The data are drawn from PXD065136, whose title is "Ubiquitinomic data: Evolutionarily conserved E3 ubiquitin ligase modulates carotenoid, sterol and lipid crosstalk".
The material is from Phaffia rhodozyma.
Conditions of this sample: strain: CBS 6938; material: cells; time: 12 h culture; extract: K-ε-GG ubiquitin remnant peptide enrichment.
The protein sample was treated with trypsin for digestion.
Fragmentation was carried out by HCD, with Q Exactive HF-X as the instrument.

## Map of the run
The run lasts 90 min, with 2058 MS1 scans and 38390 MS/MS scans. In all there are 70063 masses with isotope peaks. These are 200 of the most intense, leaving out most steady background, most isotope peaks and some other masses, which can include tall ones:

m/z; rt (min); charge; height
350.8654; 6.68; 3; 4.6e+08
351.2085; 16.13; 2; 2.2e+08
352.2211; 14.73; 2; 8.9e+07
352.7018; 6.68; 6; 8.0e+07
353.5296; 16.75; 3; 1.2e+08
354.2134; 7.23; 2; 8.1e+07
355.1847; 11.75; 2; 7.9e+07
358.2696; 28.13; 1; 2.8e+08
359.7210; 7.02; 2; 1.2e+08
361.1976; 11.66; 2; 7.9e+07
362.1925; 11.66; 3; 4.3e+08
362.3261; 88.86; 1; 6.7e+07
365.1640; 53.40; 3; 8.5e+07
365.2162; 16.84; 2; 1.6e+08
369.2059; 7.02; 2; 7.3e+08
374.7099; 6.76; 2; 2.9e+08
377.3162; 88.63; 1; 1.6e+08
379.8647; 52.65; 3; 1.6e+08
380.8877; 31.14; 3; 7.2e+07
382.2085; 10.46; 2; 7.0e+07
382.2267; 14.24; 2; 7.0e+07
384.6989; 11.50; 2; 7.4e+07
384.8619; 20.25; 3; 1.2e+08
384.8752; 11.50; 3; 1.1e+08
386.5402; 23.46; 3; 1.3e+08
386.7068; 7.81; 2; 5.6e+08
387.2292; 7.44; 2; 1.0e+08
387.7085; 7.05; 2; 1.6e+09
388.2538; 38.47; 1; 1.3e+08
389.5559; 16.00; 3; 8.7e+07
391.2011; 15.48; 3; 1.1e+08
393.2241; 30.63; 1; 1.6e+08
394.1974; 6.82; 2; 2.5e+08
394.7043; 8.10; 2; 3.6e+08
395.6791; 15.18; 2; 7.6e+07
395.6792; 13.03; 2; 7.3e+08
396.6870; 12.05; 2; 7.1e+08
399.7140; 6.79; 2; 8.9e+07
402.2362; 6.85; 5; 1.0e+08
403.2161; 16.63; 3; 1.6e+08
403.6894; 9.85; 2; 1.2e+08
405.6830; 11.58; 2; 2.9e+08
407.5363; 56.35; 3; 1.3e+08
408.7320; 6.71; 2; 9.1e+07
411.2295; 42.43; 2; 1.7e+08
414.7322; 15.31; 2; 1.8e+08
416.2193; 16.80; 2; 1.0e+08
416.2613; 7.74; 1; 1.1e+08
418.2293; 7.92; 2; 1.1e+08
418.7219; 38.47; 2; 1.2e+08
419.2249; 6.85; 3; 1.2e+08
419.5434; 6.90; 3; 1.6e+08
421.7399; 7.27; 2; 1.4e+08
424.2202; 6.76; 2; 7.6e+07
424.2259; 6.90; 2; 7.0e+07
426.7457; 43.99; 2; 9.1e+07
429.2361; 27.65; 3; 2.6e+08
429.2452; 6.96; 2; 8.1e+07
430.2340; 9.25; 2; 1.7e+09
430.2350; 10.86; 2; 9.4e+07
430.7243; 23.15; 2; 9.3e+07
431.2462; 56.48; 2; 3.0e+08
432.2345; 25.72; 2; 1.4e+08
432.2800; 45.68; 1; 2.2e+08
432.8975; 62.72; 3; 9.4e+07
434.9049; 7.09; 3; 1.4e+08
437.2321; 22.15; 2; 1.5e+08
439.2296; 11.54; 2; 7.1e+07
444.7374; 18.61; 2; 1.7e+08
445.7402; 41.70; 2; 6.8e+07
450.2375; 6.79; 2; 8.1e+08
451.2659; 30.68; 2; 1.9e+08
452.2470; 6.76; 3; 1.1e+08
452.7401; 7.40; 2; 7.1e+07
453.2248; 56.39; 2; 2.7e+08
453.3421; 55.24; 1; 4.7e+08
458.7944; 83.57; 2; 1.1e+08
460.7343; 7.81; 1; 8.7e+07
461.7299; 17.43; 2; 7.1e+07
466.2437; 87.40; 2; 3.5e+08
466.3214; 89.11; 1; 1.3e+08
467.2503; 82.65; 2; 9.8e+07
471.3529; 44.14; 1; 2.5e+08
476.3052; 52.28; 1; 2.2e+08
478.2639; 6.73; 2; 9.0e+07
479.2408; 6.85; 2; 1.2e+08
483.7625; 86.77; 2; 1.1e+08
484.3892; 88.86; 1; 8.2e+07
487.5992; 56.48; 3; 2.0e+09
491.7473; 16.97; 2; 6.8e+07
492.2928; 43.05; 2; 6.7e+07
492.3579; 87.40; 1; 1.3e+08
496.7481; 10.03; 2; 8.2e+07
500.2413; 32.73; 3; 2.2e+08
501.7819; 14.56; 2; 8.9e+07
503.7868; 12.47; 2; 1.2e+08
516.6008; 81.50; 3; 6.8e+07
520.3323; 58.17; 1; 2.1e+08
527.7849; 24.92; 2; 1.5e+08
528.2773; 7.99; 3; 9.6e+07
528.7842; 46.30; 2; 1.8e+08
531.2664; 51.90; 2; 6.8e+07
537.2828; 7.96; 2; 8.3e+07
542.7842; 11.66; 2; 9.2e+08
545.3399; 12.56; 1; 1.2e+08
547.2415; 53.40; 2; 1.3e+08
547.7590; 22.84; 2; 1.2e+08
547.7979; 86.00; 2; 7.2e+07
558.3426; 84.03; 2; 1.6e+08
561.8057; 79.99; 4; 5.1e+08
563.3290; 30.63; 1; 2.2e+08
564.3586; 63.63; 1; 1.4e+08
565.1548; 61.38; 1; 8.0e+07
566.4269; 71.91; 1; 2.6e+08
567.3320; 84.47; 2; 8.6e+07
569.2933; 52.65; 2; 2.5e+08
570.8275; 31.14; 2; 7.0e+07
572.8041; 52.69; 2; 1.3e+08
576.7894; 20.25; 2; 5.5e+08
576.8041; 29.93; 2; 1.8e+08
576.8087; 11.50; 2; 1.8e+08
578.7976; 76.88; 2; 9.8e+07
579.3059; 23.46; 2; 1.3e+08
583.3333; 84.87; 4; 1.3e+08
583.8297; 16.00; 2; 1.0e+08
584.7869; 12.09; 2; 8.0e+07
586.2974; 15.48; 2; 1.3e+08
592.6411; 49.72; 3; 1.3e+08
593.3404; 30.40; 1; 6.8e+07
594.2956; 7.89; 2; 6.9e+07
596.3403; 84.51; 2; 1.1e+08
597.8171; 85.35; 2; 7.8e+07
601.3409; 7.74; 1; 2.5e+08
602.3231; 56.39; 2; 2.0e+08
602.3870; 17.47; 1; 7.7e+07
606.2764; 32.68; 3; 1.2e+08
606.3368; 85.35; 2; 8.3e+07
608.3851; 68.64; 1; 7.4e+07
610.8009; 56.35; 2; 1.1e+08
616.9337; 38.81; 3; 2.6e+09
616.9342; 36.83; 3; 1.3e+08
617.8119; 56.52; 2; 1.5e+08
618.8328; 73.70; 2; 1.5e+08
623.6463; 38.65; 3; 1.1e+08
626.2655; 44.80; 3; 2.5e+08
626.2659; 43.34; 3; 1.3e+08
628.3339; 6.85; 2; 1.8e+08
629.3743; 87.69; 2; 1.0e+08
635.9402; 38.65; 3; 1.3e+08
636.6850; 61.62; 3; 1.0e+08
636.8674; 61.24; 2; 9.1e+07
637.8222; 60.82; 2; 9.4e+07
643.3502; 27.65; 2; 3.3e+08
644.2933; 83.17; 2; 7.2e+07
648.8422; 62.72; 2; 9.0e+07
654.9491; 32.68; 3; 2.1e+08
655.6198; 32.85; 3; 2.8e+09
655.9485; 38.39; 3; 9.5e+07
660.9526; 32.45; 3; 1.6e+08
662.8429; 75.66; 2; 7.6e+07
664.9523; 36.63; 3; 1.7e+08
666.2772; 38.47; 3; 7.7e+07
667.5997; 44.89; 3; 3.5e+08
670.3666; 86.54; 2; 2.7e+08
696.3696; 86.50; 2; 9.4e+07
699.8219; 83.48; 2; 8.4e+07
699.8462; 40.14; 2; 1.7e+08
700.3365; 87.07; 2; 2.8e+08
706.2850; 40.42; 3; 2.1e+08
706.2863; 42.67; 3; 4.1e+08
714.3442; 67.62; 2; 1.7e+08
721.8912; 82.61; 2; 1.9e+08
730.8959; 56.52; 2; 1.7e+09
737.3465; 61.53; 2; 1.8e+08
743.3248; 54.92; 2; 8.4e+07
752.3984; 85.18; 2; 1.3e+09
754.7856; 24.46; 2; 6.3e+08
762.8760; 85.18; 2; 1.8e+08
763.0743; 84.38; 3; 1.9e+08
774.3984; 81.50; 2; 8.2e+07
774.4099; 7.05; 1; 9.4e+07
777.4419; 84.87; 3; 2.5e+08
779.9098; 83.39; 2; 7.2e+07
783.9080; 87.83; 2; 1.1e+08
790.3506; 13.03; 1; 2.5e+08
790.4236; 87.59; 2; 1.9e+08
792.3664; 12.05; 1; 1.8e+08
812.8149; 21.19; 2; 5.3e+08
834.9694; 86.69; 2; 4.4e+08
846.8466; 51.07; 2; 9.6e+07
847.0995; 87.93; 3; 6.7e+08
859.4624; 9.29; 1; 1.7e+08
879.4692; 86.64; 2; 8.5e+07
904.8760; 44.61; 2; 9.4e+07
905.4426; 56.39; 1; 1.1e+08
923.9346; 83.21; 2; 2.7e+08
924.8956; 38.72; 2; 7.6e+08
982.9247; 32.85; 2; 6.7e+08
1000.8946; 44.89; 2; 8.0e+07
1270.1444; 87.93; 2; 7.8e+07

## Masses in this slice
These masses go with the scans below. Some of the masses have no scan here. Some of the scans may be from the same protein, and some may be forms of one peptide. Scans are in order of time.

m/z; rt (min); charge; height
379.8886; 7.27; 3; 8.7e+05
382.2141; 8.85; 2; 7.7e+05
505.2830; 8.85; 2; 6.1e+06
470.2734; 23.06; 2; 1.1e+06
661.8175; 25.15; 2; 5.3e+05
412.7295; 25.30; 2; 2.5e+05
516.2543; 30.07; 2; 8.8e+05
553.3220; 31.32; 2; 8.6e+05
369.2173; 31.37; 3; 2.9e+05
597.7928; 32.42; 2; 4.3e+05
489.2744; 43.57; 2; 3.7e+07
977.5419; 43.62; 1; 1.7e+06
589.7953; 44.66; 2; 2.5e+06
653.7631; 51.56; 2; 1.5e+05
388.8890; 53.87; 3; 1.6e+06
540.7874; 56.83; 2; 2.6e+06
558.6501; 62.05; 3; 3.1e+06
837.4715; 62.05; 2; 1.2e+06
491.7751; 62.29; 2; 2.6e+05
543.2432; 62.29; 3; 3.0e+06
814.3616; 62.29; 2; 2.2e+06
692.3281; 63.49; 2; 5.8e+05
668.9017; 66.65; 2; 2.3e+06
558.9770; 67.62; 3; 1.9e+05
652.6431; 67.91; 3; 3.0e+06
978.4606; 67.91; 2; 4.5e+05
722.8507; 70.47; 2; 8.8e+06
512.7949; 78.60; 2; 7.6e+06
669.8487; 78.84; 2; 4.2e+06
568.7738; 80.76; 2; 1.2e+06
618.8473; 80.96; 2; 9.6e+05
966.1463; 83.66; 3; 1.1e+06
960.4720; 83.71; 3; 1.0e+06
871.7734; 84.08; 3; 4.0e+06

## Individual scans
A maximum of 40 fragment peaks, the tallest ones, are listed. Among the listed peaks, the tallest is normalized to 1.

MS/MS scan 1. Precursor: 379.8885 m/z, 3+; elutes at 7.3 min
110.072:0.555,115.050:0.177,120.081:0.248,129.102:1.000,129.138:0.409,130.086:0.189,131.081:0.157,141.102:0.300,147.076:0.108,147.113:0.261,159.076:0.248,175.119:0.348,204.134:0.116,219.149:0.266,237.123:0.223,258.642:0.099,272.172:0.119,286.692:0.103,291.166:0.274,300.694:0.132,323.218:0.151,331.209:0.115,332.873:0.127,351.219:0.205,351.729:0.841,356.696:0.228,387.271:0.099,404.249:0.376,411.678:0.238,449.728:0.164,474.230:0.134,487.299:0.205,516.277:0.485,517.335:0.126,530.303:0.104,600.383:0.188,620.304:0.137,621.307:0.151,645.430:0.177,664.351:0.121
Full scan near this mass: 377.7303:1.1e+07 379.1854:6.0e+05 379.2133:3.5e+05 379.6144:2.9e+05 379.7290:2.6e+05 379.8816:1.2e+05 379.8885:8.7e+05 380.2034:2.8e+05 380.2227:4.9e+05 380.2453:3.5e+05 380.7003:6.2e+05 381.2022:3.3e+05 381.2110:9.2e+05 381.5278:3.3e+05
Candidates, best first:
1. KVFVGHHVSK: about even
Peak assignments: y1 at 147.113, y6 at 664.351, y1-H2O at 129.102, y1-NH3 at 130.086, H immonium at 110.072, F immonium at 120.081

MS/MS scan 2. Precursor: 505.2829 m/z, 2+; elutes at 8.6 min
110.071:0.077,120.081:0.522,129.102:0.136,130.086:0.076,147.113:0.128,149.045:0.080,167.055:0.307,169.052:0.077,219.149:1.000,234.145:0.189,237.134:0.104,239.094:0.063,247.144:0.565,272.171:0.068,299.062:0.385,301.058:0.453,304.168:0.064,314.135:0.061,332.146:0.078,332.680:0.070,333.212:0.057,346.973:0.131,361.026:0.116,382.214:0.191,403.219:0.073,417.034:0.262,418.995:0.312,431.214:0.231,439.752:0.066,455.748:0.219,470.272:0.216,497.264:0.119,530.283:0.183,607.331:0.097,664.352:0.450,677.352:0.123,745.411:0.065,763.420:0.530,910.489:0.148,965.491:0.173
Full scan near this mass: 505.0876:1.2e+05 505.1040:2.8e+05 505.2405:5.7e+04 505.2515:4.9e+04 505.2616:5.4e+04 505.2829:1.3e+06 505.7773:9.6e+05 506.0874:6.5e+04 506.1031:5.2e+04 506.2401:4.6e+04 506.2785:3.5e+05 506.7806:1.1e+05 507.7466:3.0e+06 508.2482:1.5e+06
Candidates, best first:
1. VFVGHHVSK: almost certain
Peak assignments: y1 at 147.113, y2 at 234.145, y3 at 333.212, y4 at 470.272, y5 at 607.331, y5^2+ at 304.168, y6 at 664.352, y6^2+ at 332.680, y7 at 763.420, y7^2+ at 382.214, y8 at 910.489, y8^2+ at 455.748, b2 at 247.144, b6 at 677.352, y1-H2O at 129.102, y1-NH3 at 130.086, y7-H2O at 745.411, a2 at 219.149, internal HV at 237.134, internal GHH at 332.146, internal VGHH at 431.214, H immonium at 110.071, F immonium at 120.081

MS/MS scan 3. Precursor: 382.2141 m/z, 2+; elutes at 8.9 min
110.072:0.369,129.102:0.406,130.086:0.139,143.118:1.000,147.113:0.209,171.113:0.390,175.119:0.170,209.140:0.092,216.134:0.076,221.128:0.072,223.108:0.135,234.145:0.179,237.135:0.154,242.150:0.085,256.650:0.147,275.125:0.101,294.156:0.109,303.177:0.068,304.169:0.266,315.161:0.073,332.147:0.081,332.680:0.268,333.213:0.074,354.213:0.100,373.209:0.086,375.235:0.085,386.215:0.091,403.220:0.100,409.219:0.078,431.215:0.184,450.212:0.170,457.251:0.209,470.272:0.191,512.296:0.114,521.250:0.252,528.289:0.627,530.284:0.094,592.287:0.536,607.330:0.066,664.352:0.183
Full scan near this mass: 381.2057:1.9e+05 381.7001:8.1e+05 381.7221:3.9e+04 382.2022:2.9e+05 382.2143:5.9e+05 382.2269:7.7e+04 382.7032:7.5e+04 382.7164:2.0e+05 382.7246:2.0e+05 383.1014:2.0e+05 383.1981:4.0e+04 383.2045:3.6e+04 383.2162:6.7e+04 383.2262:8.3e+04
Against scan 2, the neutral mass is about 246.14 Da lighter. The two peak together, so the shorter may have broken off the longer in the ion source. The peaks in common include scan 2's y1, y2, y3, y4, y5, y5^2+, y6 and y6^2+. Shifted by that mass: scan 2's b6 to 431.215 (b4 here).
Candidates, best first:
1. VGHHVSK: almost certain
Peak assignments: y1 at 147.113, y2 at 234.145, y3 at 333.213, y4 at 470.272, y5 at 607.330, y5^2+ at 304.169, y6 at 664.352, y6^2+ at 332.680, b3 at 294.156, b4 at 431.215, b5 at 530.284, y1-NH3 at 130.086, y2-H2O at 216.134, a2 at 129.102, a4 at 403.220, precursor-H2O^2+ at 373.209, internal GHH at 332.147, H immonium at 110.072

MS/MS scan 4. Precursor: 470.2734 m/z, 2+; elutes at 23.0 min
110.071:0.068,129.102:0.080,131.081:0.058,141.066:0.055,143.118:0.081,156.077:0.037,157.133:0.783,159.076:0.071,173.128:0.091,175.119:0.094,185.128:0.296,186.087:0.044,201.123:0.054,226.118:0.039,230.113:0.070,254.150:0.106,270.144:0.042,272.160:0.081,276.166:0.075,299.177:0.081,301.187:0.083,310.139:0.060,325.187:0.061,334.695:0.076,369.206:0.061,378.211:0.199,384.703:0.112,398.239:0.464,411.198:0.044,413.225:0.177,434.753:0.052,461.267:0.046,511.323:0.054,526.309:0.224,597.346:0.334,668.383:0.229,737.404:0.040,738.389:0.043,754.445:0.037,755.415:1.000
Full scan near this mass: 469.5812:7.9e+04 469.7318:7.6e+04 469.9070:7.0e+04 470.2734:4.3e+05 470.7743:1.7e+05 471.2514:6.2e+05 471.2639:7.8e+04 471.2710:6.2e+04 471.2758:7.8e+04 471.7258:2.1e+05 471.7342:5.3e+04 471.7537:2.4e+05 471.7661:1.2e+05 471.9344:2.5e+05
Candidates, best first:
1. ALSAALHTR: almost certain
Peak assignments: y1 at 175.119, y2 at 276.166, y3 at 413.225, y4 at 526.309, y5 at 597.346, y5^2+ at 299.177, y6 at 668.383, y6^2+ at 334.695, y7 at 755.415, y7^2+ at 378.211, y8^2+ at 434.753, b2 at 185.128, b3 at 272.160, y7-H2O at 737.404, y7-NH3 at 738.389, y7-H2O^2+ at 369.206, b3-H2O at 254.150, b4-H2O at 325.187, a2 at 157.133, precursor-H2O^2+ at 461.267, internal SA-CO at 131.081, internal SA-H2O at 141.066, internal SA at 159.076, internal LS-CO at 173.128, internal LS at 201.123, internal SAA at 230.113, H immonium at 110.071

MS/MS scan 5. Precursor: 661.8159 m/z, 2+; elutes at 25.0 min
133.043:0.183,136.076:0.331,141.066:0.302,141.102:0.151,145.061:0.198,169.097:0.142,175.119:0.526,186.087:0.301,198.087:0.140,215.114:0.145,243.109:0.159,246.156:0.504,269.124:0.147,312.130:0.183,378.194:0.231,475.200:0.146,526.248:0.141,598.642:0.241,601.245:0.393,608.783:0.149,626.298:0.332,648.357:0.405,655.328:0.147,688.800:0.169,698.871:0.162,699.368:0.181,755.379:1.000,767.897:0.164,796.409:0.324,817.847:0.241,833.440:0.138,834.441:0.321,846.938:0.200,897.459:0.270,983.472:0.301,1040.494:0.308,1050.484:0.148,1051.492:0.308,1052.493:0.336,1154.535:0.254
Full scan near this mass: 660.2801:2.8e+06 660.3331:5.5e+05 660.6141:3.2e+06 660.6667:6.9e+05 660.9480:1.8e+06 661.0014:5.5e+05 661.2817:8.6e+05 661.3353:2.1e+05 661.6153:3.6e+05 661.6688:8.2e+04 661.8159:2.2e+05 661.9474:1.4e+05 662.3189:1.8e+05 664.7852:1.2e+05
Candidates, best first:
1. APNGPMPGGPQGSR: highly likely
Peak assignments: y1 at 175.119, y8 at 755.379, y8^2+ at 378.194, y10 at 983.472, y11 at 1040.494, y12 at 1154.535, y13^2+ at 626.298, b2 at 169.097, a2 at 141.102, internal PNG at 269.124

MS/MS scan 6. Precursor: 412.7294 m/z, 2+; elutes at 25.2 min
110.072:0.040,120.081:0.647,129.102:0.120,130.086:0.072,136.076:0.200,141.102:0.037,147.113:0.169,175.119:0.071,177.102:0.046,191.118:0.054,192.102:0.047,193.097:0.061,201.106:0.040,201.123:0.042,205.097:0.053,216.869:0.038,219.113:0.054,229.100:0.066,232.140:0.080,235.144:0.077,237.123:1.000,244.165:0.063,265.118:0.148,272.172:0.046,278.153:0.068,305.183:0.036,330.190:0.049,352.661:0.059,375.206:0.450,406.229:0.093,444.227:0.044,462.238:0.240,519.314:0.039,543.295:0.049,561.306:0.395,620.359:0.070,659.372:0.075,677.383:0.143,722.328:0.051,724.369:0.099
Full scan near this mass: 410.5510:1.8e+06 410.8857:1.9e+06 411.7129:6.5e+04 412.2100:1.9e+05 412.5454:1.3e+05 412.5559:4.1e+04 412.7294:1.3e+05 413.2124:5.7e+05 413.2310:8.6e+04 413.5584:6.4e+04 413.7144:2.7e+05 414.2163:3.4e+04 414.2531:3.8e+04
Candidates, best first:
1. FGTITSAK: almost certain
Peak assignments: y1 at 147.113, y3 at 305.183, y4 at 406.229, y5 at 519.314, y6 at 620.359, y7 at 677.383, b2 at 205.097, y1-H2O at 129.102, y1-NH3 at 130.086, y2-NH3 at 201.123, y7-H2O at 659.372, y7-H2O^2+ at 330.190, a2 at 177.102, a3 at 278.153, F immonium at 120.081

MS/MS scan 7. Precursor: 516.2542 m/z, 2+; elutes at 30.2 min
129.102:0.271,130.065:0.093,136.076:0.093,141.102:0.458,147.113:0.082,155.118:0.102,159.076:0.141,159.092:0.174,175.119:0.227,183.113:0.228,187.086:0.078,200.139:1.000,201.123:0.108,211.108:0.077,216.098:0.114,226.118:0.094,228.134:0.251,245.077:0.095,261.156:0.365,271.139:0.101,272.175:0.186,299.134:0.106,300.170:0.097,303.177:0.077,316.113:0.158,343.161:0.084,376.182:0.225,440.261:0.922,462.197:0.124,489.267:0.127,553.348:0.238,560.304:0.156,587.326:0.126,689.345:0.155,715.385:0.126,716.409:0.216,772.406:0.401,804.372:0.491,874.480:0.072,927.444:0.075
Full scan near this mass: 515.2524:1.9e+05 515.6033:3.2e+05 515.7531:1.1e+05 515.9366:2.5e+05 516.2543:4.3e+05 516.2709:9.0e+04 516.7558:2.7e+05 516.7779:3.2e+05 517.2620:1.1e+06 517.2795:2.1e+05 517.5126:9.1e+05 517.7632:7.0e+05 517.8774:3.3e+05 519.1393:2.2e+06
Candidates, best first:
1. NLDEAIDNK: almost certain
Peak assignments: y1 at 147.113, y2 at 261.156, y3 at 376.182, y4 at 489.267, y5 at 560.304, y6 at 689.345, y7 at 804.372, b2 at 228.134, b3 at 343.161, y1-H2O at 129.102, b2-NH3 at 211.108, a2 at 200.139, internal DEA at 316.113
Likely also present: TGGTYIPPAR (2+), giving b2 at 159.076, y1 at 175.119, b3 at 216.098, y4 at 440.261, y5 at 553.348, y6 at 716.409, y8 at 874.480

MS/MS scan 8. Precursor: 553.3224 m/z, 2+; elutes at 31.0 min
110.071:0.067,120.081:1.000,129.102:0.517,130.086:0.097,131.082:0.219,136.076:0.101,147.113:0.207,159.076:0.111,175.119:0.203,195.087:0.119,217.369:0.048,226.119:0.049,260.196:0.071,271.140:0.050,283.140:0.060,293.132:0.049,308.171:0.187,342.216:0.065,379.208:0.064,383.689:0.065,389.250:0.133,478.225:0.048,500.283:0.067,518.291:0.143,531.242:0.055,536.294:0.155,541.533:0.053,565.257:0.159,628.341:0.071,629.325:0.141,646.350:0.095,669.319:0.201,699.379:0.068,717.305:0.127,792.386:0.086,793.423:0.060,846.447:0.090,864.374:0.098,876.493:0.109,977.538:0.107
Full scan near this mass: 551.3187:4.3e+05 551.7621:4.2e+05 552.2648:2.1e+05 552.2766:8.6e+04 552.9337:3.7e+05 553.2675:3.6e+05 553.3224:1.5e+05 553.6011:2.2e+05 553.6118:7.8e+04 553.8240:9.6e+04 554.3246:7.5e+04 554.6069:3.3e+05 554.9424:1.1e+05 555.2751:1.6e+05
Candidates, best first:
1. KTGQGNIFIK: almost certain
Peak assignments: y1 at 147.113, y2 at 260.196, y8 at 876.493, y9 at 977.538, b7 at 699.379, b8 at 846.447, y1-H2O at 129.102, y1-NH3 at 130.086, F immonium at 120.081

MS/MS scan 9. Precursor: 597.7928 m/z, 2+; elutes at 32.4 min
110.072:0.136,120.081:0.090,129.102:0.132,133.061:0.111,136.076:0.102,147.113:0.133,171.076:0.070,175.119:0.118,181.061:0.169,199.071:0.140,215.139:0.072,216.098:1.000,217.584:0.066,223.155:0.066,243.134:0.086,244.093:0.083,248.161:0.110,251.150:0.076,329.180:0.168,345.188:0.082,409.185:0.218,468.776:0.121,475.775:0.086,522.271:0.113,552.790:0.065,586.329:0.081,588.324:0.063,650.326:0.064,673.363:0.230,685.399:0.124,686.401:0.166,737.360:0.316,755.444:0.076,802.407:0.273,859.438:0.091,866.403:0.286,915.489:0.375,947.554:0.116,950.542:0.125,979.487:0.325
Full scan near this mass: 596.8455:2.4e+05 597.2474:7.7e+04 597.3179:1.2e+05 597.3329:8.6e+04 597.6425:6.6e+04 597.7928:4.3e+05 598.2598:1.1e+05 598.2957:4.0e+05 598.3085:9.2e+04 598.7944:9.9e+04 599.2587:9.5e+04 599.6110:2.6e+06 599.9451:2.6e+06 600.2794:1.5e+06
Candidates, best first:
1. SQLESQISM(+15.99)R: almost certain
Peak assignments: y1 at 175.119, y3 at 409.185, y4 at 522.271, y5 at 650.326, y6 at 737.360, y7 at 866.403, y8 at 979.487, b2 at 216.098, b3 at 329.180, y3-CH4SO at 345.188, y5-CH4SO at 586.329, y6-CH4SO at 673.363, y7-CH4SO at 802.407, y8-CH4SO at 915.489, b2-NH3 at 199.071, internal LE-CO at 215.139, internal LE at 243.134

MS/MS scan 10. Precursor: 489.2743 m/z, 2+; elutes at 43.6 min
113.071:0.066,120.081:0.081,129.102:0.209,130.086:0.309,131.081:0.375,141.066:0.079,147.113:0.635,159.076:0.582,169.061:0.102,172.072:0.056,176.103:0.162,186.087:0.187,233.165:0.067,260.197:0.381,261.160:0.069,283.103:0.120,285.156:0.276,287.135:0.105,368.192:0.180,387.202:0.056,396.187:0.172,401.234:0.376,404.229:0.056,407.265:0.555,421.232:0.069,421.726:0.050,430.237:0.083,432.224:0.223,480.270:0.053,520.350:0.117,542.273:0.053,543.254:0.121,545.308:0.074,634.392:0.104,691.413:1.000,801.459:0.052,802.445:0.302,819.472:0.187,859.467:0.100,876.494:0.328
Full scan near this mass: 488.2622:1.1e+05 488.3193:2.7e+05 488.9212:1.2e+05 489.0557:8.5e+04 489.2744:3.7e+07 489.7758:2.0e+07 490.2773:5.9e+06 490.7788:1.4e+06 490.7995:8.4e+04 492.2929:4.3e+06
Against scan 8, the neutral mass is about 128.10 Da lighter. Recurring here: that scan's y1, y2 and y8.
Candidates, best first:
1. TGQGNIFIK: almost certain
Peak assignments: y1 at 147.113, y2 at 260.197, y3 at 407.265, y4 at 520.350, y5 at 634.392, y6 at 691.413, y7 at 819.472, y8 at 876.494, b2 at 159.076, b3 at 287.135, y1-H2O at 129.102, y1-NH3 at 130.086, y7-NH3 at 802.445, y8-NH3 at 859.467, y8-NH3^2+ at 430.237, b2-H2O at 141.066, a2 at 131.081, precursor-H2O^2+ at 480.270, internal GN at 172.072, internal GQ at 186.087, internal IF-CO at 233.165, internal IF at 261.160, internal GNI at 285.156, internal GNIF at 432.224, F immonium at 120.081

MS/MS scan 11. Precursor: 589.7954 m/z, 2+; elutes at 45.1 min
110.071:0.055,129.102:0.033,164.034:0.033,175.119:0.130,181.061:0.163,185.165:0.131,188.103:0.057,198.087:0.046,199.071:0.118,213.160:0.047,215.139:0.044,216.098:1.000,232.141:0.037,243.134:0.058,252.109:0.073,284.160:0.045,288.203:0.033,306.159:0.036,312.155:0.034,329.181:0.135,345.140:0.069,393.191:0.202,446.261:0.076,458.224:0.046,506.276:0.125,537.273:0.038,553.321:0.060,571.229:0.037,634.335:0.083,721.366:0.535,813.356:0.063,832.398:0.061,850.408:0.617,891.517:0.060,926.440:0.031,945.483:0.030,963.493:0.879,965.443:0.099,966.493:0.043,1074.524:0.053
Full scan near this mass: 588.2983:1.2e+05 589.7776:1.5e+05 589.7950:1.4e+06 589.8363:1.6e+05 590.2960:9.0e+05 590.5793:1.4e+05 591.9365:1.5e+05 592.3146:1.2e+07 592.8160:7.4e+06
Against scan 9, the neutral mass is about 15.99 Da lighter. Shared peaks include that scan's b2, b3 and y1. Shifted by that mass: that scan's y3 to 393.191, y4 to 506.276, y5 to 634.335, y6 to 721.366, y7 to 850.408.
Candidates, best first:
1. SQLESQISMR: almost certain
Peak assignments: y1 at 175.119, y2 at 306.159, y3 at 393.191, y4 at 506.276, y5 at 634.335, y6 at 721.366, y7 at 850.408, y8 at 963.493, b2 at 216.098, b3 at 329.181, b4 at 458.224, y7-H2O at 832.398, y8-H2O at 945.483, y9-NH3 at 1074.524, y9-H2O^2+ at 537.273, b2-H2O at 198.087, b2-NH3 at 199.071, b3-NH3 at 312.155, a2 at 188.103, internal LE-CO at 215.139, internal LE at 243.134, internal ESQ at 345.140

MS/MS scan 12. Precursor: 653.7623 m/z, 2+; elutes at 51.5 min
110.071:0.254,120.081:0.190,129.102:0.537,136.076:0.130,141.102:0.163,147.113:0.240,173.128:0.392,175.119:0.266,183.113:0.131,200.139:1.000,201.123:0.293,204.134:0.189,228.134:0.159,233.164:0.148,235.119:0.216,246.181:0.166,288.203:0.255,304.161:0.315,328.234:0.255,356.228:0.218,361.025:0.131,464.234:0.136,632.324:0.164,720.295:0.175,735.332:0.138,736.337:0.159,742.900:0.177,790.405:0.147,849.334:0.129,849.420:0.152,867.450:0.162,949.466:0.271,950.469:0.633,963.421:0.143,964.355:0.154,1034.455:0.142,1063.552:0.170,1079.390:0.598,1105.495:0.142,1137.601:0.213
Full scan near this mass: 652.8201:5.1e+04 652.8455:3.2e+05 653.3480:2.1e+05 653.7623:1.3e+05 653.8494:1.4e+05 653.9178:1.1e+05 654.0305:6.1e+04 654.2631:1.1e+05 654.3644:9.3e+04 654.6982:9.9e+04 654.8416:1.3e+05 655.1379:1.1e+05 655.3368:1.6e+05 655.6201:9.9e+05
Candidates, best first:
1. NIDDEWDDER: almost certain
Peak assignments: y1 at 175.119, y2 at 304.161, y5 at 720.295, y6 at 849.334, y7 at 964.355, y8 at 1079.390, b2 at 228.134, a2 at 200.139

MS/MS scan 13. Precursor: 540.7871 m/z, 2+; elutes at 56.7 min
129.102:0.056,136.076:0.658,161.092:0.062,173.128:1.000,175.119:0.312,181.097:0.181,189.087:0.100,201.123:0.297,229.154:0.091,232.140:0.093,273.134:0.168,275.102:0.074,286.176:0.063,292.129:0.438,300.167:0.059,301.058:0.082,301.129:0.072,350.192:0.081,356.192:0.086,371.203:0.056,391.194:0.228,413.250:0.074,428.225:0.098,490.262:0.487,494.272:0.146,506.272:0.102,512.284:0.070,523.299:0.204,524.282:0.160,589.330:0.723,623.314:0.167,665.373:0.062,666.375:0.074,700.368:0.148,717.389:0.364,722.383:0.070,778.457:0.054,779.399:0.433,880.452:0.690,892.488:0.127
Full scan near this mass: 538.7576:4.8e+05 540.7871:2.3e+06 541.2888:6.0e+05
Candidates, best first:
1. SIYQVVTDR: highly likely
Peak assignments: y1 at 175.119, y3 at 391.194, y4 at 490.262, y5 at 589.330, y6 at 717.389, y7 at 880.452, b2 at 201.123, y6-NH3 at 700.368, y6-H2O^2+ at 350.192, a2 at 173.128, internal YQ at 292.129, Y immonium at 136.076

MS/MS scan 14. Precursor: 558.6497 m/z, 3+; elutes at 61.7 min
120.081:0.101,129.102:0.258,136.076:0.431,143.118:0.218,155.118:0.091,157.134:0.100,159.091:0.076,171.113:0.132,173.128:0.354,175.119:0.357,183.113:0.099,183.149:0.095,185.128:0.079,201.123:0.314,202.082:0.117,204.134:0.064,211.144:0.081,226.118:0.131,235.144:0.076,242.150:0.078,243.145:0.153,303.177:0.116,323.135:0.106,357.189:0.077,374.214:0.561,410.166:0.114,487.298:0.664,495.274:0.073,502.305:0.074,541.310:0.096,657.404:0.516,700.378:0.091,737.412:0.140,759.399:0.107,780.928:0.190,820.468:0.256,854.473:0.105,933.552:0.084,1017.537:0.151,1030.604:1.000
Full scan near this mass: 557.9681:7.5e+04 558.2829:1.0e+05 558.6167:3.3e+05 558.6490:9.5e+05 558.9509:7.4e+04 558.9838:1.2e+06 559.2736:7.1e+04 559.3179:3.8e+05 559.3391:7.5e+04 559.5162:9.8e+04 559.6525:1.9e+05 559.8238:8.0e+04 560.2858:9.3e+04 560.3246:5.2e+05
Candidates, best first:
1. LSSNNKPLYVALAQR: almost certain
Peak assignments: y1 at 175.119, y2 at 303.177, y3 at 374.214, y4 at 487.298, y6 at 657.404, y7 at 820.468, y8 at 933.552, y9 at 1030.604, y13^2+ at 737.412, y14^2+ at 780.928, b2 at 201.123, b8 at 854.473, b9 at 1017.537, y3-NH3 at 357.189, y5-NH3 at 541.310, b2-H2O at 183.113, a2 at 173.128, internal VA-CO at 143.118, internal AL-CO at 157.134, internal VA at 171.113, internal PL-CO at 183.149, internal AL at 185.128, internal SN at 202.082, internal PL at 211.144, internal NK at 243.145, internal KPLY at 502.305, Y immonium at 136.076

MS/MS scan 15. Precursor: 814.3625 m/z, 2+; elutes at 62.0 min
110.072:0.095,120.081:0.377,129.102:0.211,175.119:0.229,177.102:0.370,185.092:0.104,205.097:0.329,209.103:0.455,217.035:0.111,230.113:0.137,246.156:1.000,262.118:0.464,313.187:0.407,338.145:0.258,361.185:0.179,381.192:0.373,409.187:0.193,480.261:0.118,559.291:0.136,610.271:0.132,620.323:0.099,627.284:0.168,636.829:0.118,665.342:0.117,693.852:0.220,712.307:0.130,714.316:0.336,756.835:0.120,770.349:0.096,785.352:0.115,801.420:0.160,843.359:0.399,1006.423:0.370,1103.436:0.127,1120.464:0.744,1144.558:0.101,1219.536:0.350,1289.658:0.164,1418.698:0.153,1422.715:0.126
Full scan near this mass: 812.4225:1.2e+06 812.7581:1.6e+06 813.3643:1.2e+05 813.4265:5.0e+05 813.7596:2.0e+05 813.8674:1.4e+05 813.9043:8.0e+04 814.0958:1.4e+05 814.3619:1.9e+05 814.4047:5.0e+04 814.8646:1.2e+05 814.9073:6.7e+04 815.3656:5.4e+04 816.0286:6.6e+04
Candidates, best first:
1. GFGFVNYESHEDAR: almost certain
Peak assignments: y1 at 175.119, y2 at 246.156, y3 at 361.185, y5 at 627.284, y6 at 714.316, y7 at 843.359, y8 at 1006.423, y9 at 1120.464, y10 at 1219.536, y10^2+ at 610.271, b2 at 205.097, b3 at 262.118, b4 at 409.187, y9-NH3 at 1103.436, a2 at 177.102, a4 at 381.192, H immonium at 110.072, F immonium at 120.081

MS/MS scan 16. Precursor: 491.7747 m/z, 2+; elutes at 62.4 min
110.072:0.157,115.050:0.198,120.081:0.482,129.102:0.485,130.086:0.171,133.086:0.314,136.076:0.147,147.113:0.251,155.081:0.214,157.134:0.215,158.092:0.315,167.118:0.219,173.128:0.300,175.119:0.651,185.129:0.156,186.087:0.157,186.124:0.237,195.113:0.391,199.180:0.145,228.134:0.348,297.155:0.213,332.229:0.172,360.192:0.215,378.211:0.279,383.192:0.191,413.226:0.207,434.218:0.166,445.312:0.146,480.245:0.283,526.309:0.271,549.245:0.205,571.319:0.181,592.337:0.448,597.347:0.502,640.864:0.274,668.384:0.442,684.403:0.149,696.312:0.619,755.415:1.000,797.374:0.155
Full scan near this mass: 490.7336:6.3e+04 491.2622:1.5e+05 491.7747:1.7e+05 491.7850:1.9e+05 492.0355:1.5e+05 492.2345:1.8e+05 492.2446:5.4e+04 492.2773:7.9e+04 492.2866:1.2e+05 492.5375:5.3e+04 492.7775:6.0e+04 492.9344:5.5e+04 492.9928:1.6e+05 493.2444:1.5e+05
Against scan 4, the neutral mass is about 43.00 Da heavier. Recurring here: that scan's y1, y3, y4, y5, y6, y7 and y7^2+. Shifted by that mass: scan 4's b2 to 228.134.
Candidates, best first:
1. (+43.01)-ALSAALHTR: more likely than not
Peak assignments: y1 at 175.119, y3 at 413.226, y4 at 526.309, y5 at 597.347, y6 at 668.384, y7 at 755.415, y7^2+ at 378.211, b1 at 115.050, b2 at 228.134, y1-NH3 at 158.092, b3-H2O at 297.155, H immonium at 110.072

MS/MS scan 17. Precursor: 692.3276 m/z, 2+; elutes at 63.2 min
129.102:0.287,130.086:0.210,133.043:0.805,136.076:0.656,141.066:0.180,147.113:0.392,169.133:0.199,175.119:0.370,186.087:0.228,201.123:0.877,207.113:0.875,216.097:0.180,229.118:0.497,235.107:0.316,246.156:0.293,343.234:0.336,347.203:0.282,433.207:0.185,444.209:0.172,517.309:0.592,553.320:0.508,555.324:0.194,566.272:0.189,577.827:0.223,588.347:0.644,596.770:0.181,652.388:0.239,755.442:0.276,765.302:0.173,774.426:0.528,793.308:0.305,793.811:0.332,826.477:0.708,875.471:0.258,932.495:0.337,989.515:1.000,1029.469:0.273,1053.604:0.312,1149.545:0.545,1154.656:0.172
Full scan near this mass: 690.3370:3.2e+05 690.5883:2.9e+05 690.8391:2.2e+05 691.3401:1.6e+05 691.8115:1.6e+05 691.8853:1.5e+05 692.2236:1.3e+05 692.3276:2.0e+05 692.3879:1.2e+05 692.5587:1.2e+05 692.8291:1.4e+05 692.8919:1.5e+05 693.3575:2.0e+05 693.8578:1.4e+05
Candidates, best first:
1. AYC(+57.02)GGTWAGITAR: almost certain
Peak assignments: y1 at 175.119, y2 at 246.156, y3 at 347.203, y5 at 517.309, y6 at 588.347, y7 at 774.426, y8 at 875.471, y9 at 932.495, y10 at 989.515, y11 at 1149.545, b2 at 235.107, y11-H2O^2+ at 566.272, a2 at 207.113, internal GGT at 216.097, C(cam) immonium at 133.043, Y immonium at 136.076
Likely also present: DLTGGIASIHTAVK (2+), giving y1 at 147.113, b2 at 229.118, b5 at 444.209, y5 at 555.324, y7 at 755.442, y8 at 826.477, y11 at 1053.604, y12 at 1154.656

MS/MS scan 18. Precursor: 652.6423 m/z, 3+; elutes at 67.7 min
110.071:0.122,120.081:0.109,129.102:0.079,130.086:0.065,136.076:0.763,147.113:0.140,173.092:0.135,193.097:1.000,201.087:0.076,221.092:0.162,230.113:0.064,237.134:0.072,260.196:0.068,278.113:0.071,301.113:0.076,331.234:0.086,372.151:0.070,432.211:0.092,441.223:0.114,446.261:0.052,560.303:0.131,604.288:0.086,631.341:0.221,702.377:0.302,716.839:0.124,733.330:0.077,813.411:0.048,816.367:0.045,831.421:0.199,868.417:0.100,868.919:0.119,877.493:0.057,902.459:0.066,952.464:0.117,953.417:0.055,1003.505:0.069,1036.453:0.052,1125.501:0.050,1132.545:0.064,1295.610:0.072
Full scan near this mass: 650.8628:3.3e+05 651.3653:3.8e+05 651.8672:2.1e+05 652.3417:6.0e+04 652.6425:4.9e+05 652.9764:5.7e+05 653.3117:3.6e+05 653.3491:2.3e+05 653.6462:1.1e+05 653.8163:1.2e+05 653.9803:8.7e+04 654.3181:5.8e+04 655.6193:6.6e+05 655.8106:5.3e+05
Candidates, best first:
1. GYGFVHYETAEAANDAIK: almost certain
Peak assignments: y1 at 147.113, y2 at 260.196, y3 at 331.234, y4 at 446.261, y5 at 560.303, y6 at 631.341, y7 at 702.377, y8 at 831.421, y9 at 902.459, y10 at 1003.505, y11 at 1132.545, y12 at 1295.610, y13^2+ at 716.839, y16^2+ at 868.417, b2 at 221.092, b3 at 278.113, b8 at 953.417, b10 at 1125.501, y1-H2O at 129.102, y1-NH3 at 130.086, y8-H2O at 813.411, b9-H2O at 1036.453, a2 at 193.097, internal TA at 173.092, internal AE at 201.087, internal VH at 237.134, internal AND at 301.113, internal AAND at 372.151, internal GFVH at 441.223, H immonium at 110.071, F immonium at 120.081, Y immonium at 136.076, y16^2+ 13C at 868.919

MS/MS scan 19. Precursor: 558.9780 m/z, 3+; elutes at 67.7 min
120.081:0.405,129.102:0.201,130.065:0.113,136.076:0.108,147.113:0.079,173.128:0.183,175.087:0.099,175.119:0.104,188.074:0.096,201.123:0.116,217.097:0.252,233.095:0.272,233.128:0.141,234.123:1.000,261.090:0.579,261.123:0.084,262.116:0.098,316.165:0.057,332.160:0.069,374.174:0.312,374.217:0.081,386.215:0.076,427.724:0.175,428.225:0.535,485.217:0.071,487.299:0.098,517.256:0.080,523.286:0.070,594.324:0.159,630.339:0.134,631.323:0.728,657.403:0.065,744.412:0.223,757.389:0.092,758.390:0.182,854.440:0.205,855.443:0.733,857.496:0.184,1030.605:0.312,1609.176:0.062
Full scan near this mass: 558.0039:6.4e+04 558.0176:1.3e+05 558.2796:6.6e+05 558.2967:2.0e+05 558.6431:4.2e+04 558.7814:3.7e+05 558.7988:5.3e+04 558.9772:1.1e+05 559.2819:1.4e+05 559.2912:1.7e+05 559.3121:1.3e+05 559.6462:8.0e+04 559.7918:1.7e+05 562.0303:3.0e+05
Candidates, best first:
1. LSSNN(+0.98)KPLYVALAQR: about even
2. LSSN(+0.98)NKPLYVALAQR: about even
Peak assignments, taking the likeliest candidate: y1 at 175.119, y3 at 374.217, y4 at 487.299, y6 at 657.403, y9 at 1030.605, b2 at 201.123, a2 at 173.128, Y immonium at 136.076

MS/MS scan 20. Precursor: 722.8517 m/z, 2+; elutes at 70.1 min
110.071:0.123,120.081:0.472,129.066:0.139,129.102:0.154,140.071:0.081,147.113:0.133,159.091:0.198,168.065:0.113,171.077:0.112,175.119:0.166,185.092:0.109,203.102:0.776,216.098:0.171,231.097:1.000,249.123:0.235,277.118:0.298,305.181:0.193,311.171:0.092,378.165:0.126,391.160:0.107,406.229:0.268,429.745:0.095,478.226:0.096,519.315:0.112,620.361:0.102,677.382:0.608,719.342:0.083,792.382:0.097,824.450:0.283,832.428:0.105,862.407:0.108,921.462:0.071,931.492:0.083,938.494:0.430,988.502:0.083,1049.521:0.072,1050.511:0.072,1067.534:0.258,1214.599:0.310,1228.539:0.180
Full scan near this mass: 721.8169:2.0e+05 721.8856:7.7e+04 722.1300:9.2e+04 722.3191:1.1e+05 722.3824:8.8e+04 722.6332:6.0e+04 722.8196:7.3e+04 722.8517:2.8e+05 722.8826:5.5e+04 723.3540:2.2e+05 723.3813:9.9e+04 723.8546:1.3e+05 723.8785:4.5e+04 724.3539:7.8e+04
Against scan 6, this peptide measures about 620.24 Da heavier. Recurring here: scan 6's y1, y3, y4, y5, y6 and y7.
Candidates, best first:
1. TEFENFGTITSAK: almost certain
Peak assignments: y1 at 147.113, y3 at 305.181, y4 at 406.229, y5 at 519.315, y6 at 620.361, y7 at 677.382, y8 at 824.450, y9 at 938.494, y10 at 1067.534, y11 at 1214.599, b2 at 231.097, b3 at 378.165, y1-H2O at 129.102, y9-NH3 at 921.462, y10-H2O at 1049.521, y10-NH3 at 1050.511, a2 at 203.102, internal EF-CO at 249.123, internal EF at 277.118, internal FEN at 391.160, F immonium at 120.081

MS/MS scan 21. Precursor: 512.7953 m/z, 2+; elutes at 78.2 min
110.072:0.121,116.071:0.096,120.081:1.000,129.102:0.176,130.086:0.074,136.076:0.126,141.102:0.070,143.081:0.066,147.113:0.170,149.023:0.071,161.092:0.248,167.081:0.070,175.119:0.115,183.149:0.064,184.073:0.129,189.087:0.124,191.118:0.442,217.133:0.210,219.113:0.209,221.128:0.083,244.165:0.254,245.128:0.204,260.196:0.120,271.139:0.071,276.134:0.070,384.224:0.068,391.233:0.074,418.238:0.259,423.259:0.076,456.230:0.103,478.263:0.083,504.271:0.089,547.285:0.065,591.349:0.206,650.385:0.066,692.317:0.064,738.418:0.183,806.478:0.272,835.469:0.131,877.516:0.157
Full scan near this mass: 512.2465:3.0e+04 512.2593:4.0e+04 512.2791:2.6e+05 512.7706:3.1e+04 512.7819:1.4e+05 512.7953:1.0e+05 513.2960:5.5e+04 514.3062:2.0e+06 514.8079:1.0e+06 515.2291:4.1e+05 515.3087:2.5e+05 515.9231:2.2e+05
Candidates, best first:
1. FAGVNLYIK: almost certain
Peak assignments: y1 at 147.113, y2 at 260.196, y3 at 423.259, y5 at 650.385, y7 at 806.478, y8 at 877.516, b2 at 219.113, b3 at 276.134, y1-H2O at 129.102, y1-NH3 at 130.086, a2 at 191.118, internal GVN at 271.139, internal GVNL at 384.224, F immonium at 120.081, Y immonium at 136.076

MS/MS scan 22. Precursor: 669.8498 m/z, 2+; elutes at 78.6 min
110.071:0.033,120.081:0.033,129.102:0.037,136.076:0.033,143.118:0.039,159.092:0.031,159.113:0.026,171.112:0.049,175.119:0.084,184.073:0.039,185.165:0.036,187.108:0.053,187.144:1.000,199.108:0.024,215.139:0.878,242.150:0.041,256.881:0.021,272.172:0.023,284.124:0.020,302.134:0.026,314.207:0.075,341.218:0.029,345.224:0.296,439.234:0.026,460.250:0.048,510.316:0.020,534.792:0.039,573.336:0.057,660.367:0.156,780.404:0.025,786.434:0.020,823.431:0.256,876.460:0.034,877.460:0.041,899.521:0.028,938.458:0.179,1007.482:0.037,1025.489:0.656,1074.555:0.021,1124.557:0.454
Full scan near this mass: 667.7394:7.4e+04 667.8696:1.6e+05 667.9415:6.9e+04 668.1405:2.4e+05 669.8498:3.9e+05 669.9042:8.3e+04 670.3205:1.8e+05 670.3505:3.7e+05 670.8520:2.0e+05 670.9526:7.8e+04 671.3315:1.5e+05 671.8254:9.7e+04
Candidates, best first:
1. TLVSDYSIDGLR: almost certain
Peak assignments: y1 at 175.119, y3 at 345.224, y4 at 460.250, y5 at 573.336, y6 at 660.367, y7 at 823.431, y8 at 938.458, y9 at 1025.489, y10 at 1124.557, b2 at 215.139, b3 at 314.207, y9-H2O at 1007.482, a2 at 187.144, internal VS-CO at 159.113, internal VS at 187.108, internal VSD-H2O at 284.124, internal VSD at 302.134, Y immonium at 136.076
Likely also present: AVAVVIDPIQSVK (2+), giving b2 at 171.112, b3 at 242.150, b4 at 341.218, y7 at 786.434, y8 at 899.521

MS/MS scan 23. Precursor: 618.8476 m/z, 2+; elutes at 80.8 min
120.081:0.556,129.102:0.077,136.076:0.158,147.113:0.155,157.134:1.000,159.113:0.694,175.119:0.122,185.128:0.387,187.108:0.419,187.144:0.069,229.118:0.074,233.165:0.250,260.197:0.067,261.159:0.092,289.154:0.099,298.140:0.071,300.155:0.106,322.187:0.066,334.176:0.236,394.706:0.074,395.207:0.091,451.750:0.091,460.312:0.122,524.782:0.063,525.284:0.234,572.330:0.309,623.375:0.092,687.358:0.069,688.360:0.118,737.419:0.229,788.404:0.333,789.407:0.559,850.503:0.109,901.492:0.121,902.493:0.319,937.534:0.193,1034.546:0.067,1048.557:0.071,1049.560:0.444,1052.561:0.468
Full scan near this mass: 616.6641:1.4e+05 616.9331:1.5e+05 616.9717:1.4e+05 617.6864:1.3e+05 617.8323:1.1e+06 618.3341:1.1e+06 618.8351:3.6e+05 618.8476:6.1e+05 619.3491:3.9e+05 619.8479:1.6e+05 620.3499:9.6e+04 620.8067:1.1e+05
Candidates, best first:
1. ALDSLNYSLIK: almost certain
Peak assignments: y1 at 147.113, y2 at 260.197, y4 at 460.312, y5 at 623.375, y6 at 737.419, y7 at 850.503, y8 at 937.534, y9 at 1052.561, b2 at 185.128, b3 at 300.155, y1-H2O at 129.102, y9-H2O at 1034.546, a2 at 157.134, Y immonium at 136.076

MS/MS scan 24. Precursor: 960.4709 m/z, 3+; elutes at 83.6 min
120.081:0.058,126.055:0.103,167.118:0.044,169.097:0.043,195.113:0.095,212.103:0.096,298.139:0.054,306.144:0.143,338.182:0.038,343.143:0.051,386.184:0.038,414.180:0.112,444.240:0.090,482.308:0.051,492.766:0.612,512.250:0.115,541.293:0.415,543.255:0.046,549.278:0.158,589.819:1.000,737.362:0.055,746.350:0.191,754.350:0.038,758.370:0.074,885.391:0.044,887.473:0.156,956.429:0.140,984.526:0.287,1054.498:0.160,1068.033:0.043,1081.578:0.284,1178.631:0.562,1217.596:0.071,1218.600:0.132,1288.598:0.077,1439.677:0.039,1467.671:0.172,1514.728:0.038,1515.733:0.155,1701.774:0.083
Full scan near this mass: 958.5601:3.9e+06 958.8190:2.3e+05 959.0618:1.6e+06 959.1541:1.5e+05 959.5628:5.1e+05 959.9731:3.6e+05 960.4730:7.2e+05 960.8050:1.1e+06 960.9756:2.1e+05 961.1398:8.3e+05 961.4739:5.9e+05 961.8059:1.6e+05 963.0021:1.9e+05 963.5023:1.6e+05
Candidates, best first:
1. YAPPPGYPQGPYPGGMAPPPPGAIPGGYR: highly likely
Peak assignments: y2 at 338.182, y5 at 549.278, y9 at 887.473, y9^2+ at 444.240, y10 at 984.526, y10^2+ at 492.766, y11 at 1081.578, y11^2+ at 541.293, y12 at 1178.631, y12^2+ at 589.819, b7 at 746.350, b12 at 1288.598, b17 at 1701.774, internal PP-CO at 167.118, internal AP at 169.097, internal PP at 195.113, internal PGG at 212.103, internal PGGM at 343.143, internal PGGMA at 414.180, internal PPPGY at 512.250, internal PGYPQ at 543.255

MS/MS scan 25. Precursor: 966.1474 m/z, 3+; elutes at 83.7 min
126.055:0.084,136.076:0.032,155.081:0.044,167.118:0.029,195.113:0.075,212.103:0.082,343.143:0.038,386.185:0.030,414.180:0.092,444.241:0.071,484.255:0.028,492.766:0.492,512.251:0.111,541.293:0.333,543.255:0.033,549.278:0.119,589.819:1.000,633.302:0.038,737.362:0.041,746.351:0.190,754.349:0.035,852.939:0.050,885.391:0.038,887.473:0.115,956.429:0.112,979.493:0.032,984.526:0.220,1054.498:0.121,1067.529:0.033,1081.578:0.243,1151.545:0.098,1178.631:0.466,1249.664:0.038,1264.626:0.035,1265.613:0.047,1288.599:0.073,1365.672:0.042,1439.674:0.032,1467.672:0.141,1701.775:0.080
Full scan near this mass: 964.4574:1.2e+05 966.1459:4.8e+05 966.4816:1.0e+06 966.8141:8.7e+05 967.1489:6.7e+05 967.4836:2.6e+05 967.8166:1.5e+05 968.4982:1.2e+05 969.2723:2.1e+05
Candidates, best first:
1. YAPPPGYPQGPYPGGM(+15.99)APPPPGAIPGGYR isolated at M+1: more likely than not
2. YAPPPGYPQGPYP(+15.99)GGMAPPPPGAIPGGYR isolated at M+1: less likely
Peak assignments, taking the likeliest candidate: y5 at 549.278, y9 at 887.473, y9^2+ at 444.241, y10 at 984.526, y10^2+ at 492.766, y11 at 1081.578, y11^2+ at 541.293, y12 at 1178.631, y12^2+ at 589.819, y13 at 1249.664, b7 at 746.351, b12 at 1288.599, y10-NH3^2+ at 484.255, internal PG at 155.081, internal PP-CO at 167.118, internal PP at 195.113, internal PGG at 212.103, internal PPPGY at 512.251, internal PGYPQ at 543.255, Y immonium at 136.076

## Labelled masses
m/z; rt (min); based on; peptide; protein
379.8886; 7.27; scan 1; KVFVGHHVSK (uncertain); Polyadenylate-binding protein (A0A0F7SJR2), if the peptide is right
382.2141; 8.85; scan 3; VGHHVSK; Polyadenylate-binding protein (A0A0F7SJR2)
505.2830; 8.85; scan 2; VFVGHHVSK; Polyadenylate-binding protein (A0A0F7SJR2)
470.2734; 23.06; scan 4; ALSAALHTR; Alpha-amylase (A0A0F7SN13)
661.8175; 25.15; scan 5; APNGPMPGGPQGSR; Polyadenylate-binding protein (A0A0F7SJR2)
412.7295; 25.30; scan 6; FGTITSAK; Polyadenylate-binding protein (A0A0F7SJR2)
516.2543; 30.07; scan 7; NLDEAIDNK; Polyadenylate-binding protein (A0A0F7SJR2)
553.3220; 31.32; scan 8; KTGQGNIFIK; Polyadenylate-binding protein (A0A0F7SJR2)
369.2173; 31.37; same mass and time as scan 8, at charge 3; KTGQGNIFIK; Polyadenylate-binding protein (A0A0F7SJR2)
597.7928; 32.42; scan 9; SQLESQISM(+15.99)R; Polyadenylate-binding protein (A0A0F7SJR2)
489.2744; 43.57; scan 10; TGQGNIFIK; Polyadenylate-binding protein (A0A0F7SJR2)
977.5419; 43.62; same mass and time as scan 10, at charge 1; TGQGNIFIK; Polyadenylate-binding protein (A0A0F7SJR2)
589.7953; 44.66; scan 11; SQLESQISMR; Polyadenylate-binding protein (A0A0F7SJR2)
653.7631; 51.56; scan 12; NIDDEWDDER; Polyadenylate-binding protein (A0A0F7SJR2)
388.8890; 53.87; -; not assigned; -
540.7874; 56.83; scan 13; SIYQVVTDR; Alpha-amylase (A0A0F7SN13)
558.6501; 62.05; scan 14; LSSNNKPLYVALAQR; Polyadenylate-binding protein (A0A0F7SJR2)
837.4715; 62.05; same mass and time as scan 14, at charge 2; LSSNNKPLYVALAQR; Polyadenylate-binding protein (A0A0F7SJR2)
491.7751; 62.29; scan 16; (+43.01)-ALSAALHTR (uncertain); Alpha-amylase (A0A0F7SN13), if the peptide is right
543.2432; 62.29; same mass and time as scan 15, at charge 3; GFGFVNYESHEDAR; Polyadenylate-binding protein (A0A0F7SJR2)
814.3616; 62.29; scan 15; GFGFVNYESHEDAR; Polyadenylate-binding protein (A0A0F7SJR2)
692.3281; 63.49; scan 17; AYC(+57.02)GGTWAGITAR; Alpha-amylase (A0A0F7SN13)
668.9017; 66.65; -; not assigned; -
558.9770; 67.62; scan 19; LSSNN(+0.98)KPLYVALAQR (site uncertain); Polyadenylate-binding protein (A0A0F7SJR2)
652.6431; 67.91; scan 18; GYGFVHYETAEAANDAIK; Polyadenylate-binding protein (A0A0F7SJR2)
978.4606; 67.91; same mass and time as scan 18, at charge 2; GYGFVHYETAEAANDAIK; Polyadenylate-binding protein (A0A0F7SJR2)
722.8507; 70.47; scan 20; TEFENFGTITSAK; Polyadenylate-binding protein (A0A0F7SJR2)
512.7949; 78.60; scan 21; FAGVNLYIK; Polyadenylate-binding protein (A0A0F7SJR2)
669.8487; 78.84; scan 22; TLVSDYSIDGLR; Alpha-amylase (A0A0F7SN13)
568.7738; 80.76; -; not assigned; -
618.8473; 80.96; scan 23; ALDSLNYSLIK; Polyadenylate-binding protein (A0A0F7SJR2)
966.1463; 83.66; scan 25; YAPPPGYPQGPYPGGM(+15.99)APPPPGAIPGGYR isolated at M+1 (site uncertain); Polyadenylate-binding protein (A0A0F7SJR2)
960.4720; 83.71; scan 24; YAPPPGYPQGPYPGGMAPPPPGAIPGGYR; Polyadenylate-binding protein (A0A0F7SJR2)
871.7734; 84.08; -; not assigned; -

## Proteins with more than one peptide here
- Scans 2, 3, 5, 6, 7, 8, 9, 10, 11, 12, 14, 15, 18, 19, 20, 21, 23, 24 and 25: 16 peptides of Polyadenylate-binding protein (A0A0F7SJR2, Phaffia rhodozyma). These scans cover residues 109-119, 136-154, 181-198, 210-218, 244-257, 303-321, 324-336, 370-384, 390-399, 446-474 and 484-497 of its 627 residues. Scan 1 may belong here too.
- Scans 4, 13, 17 and 22: 4 peptides of Alpha-amylase (A0A0F7SN13, Phaffia rhodozyma). These scans cover residues 64-72, 88-100, 153-161 and 245-256 of its 598 residues. Scan 16 may belong here too.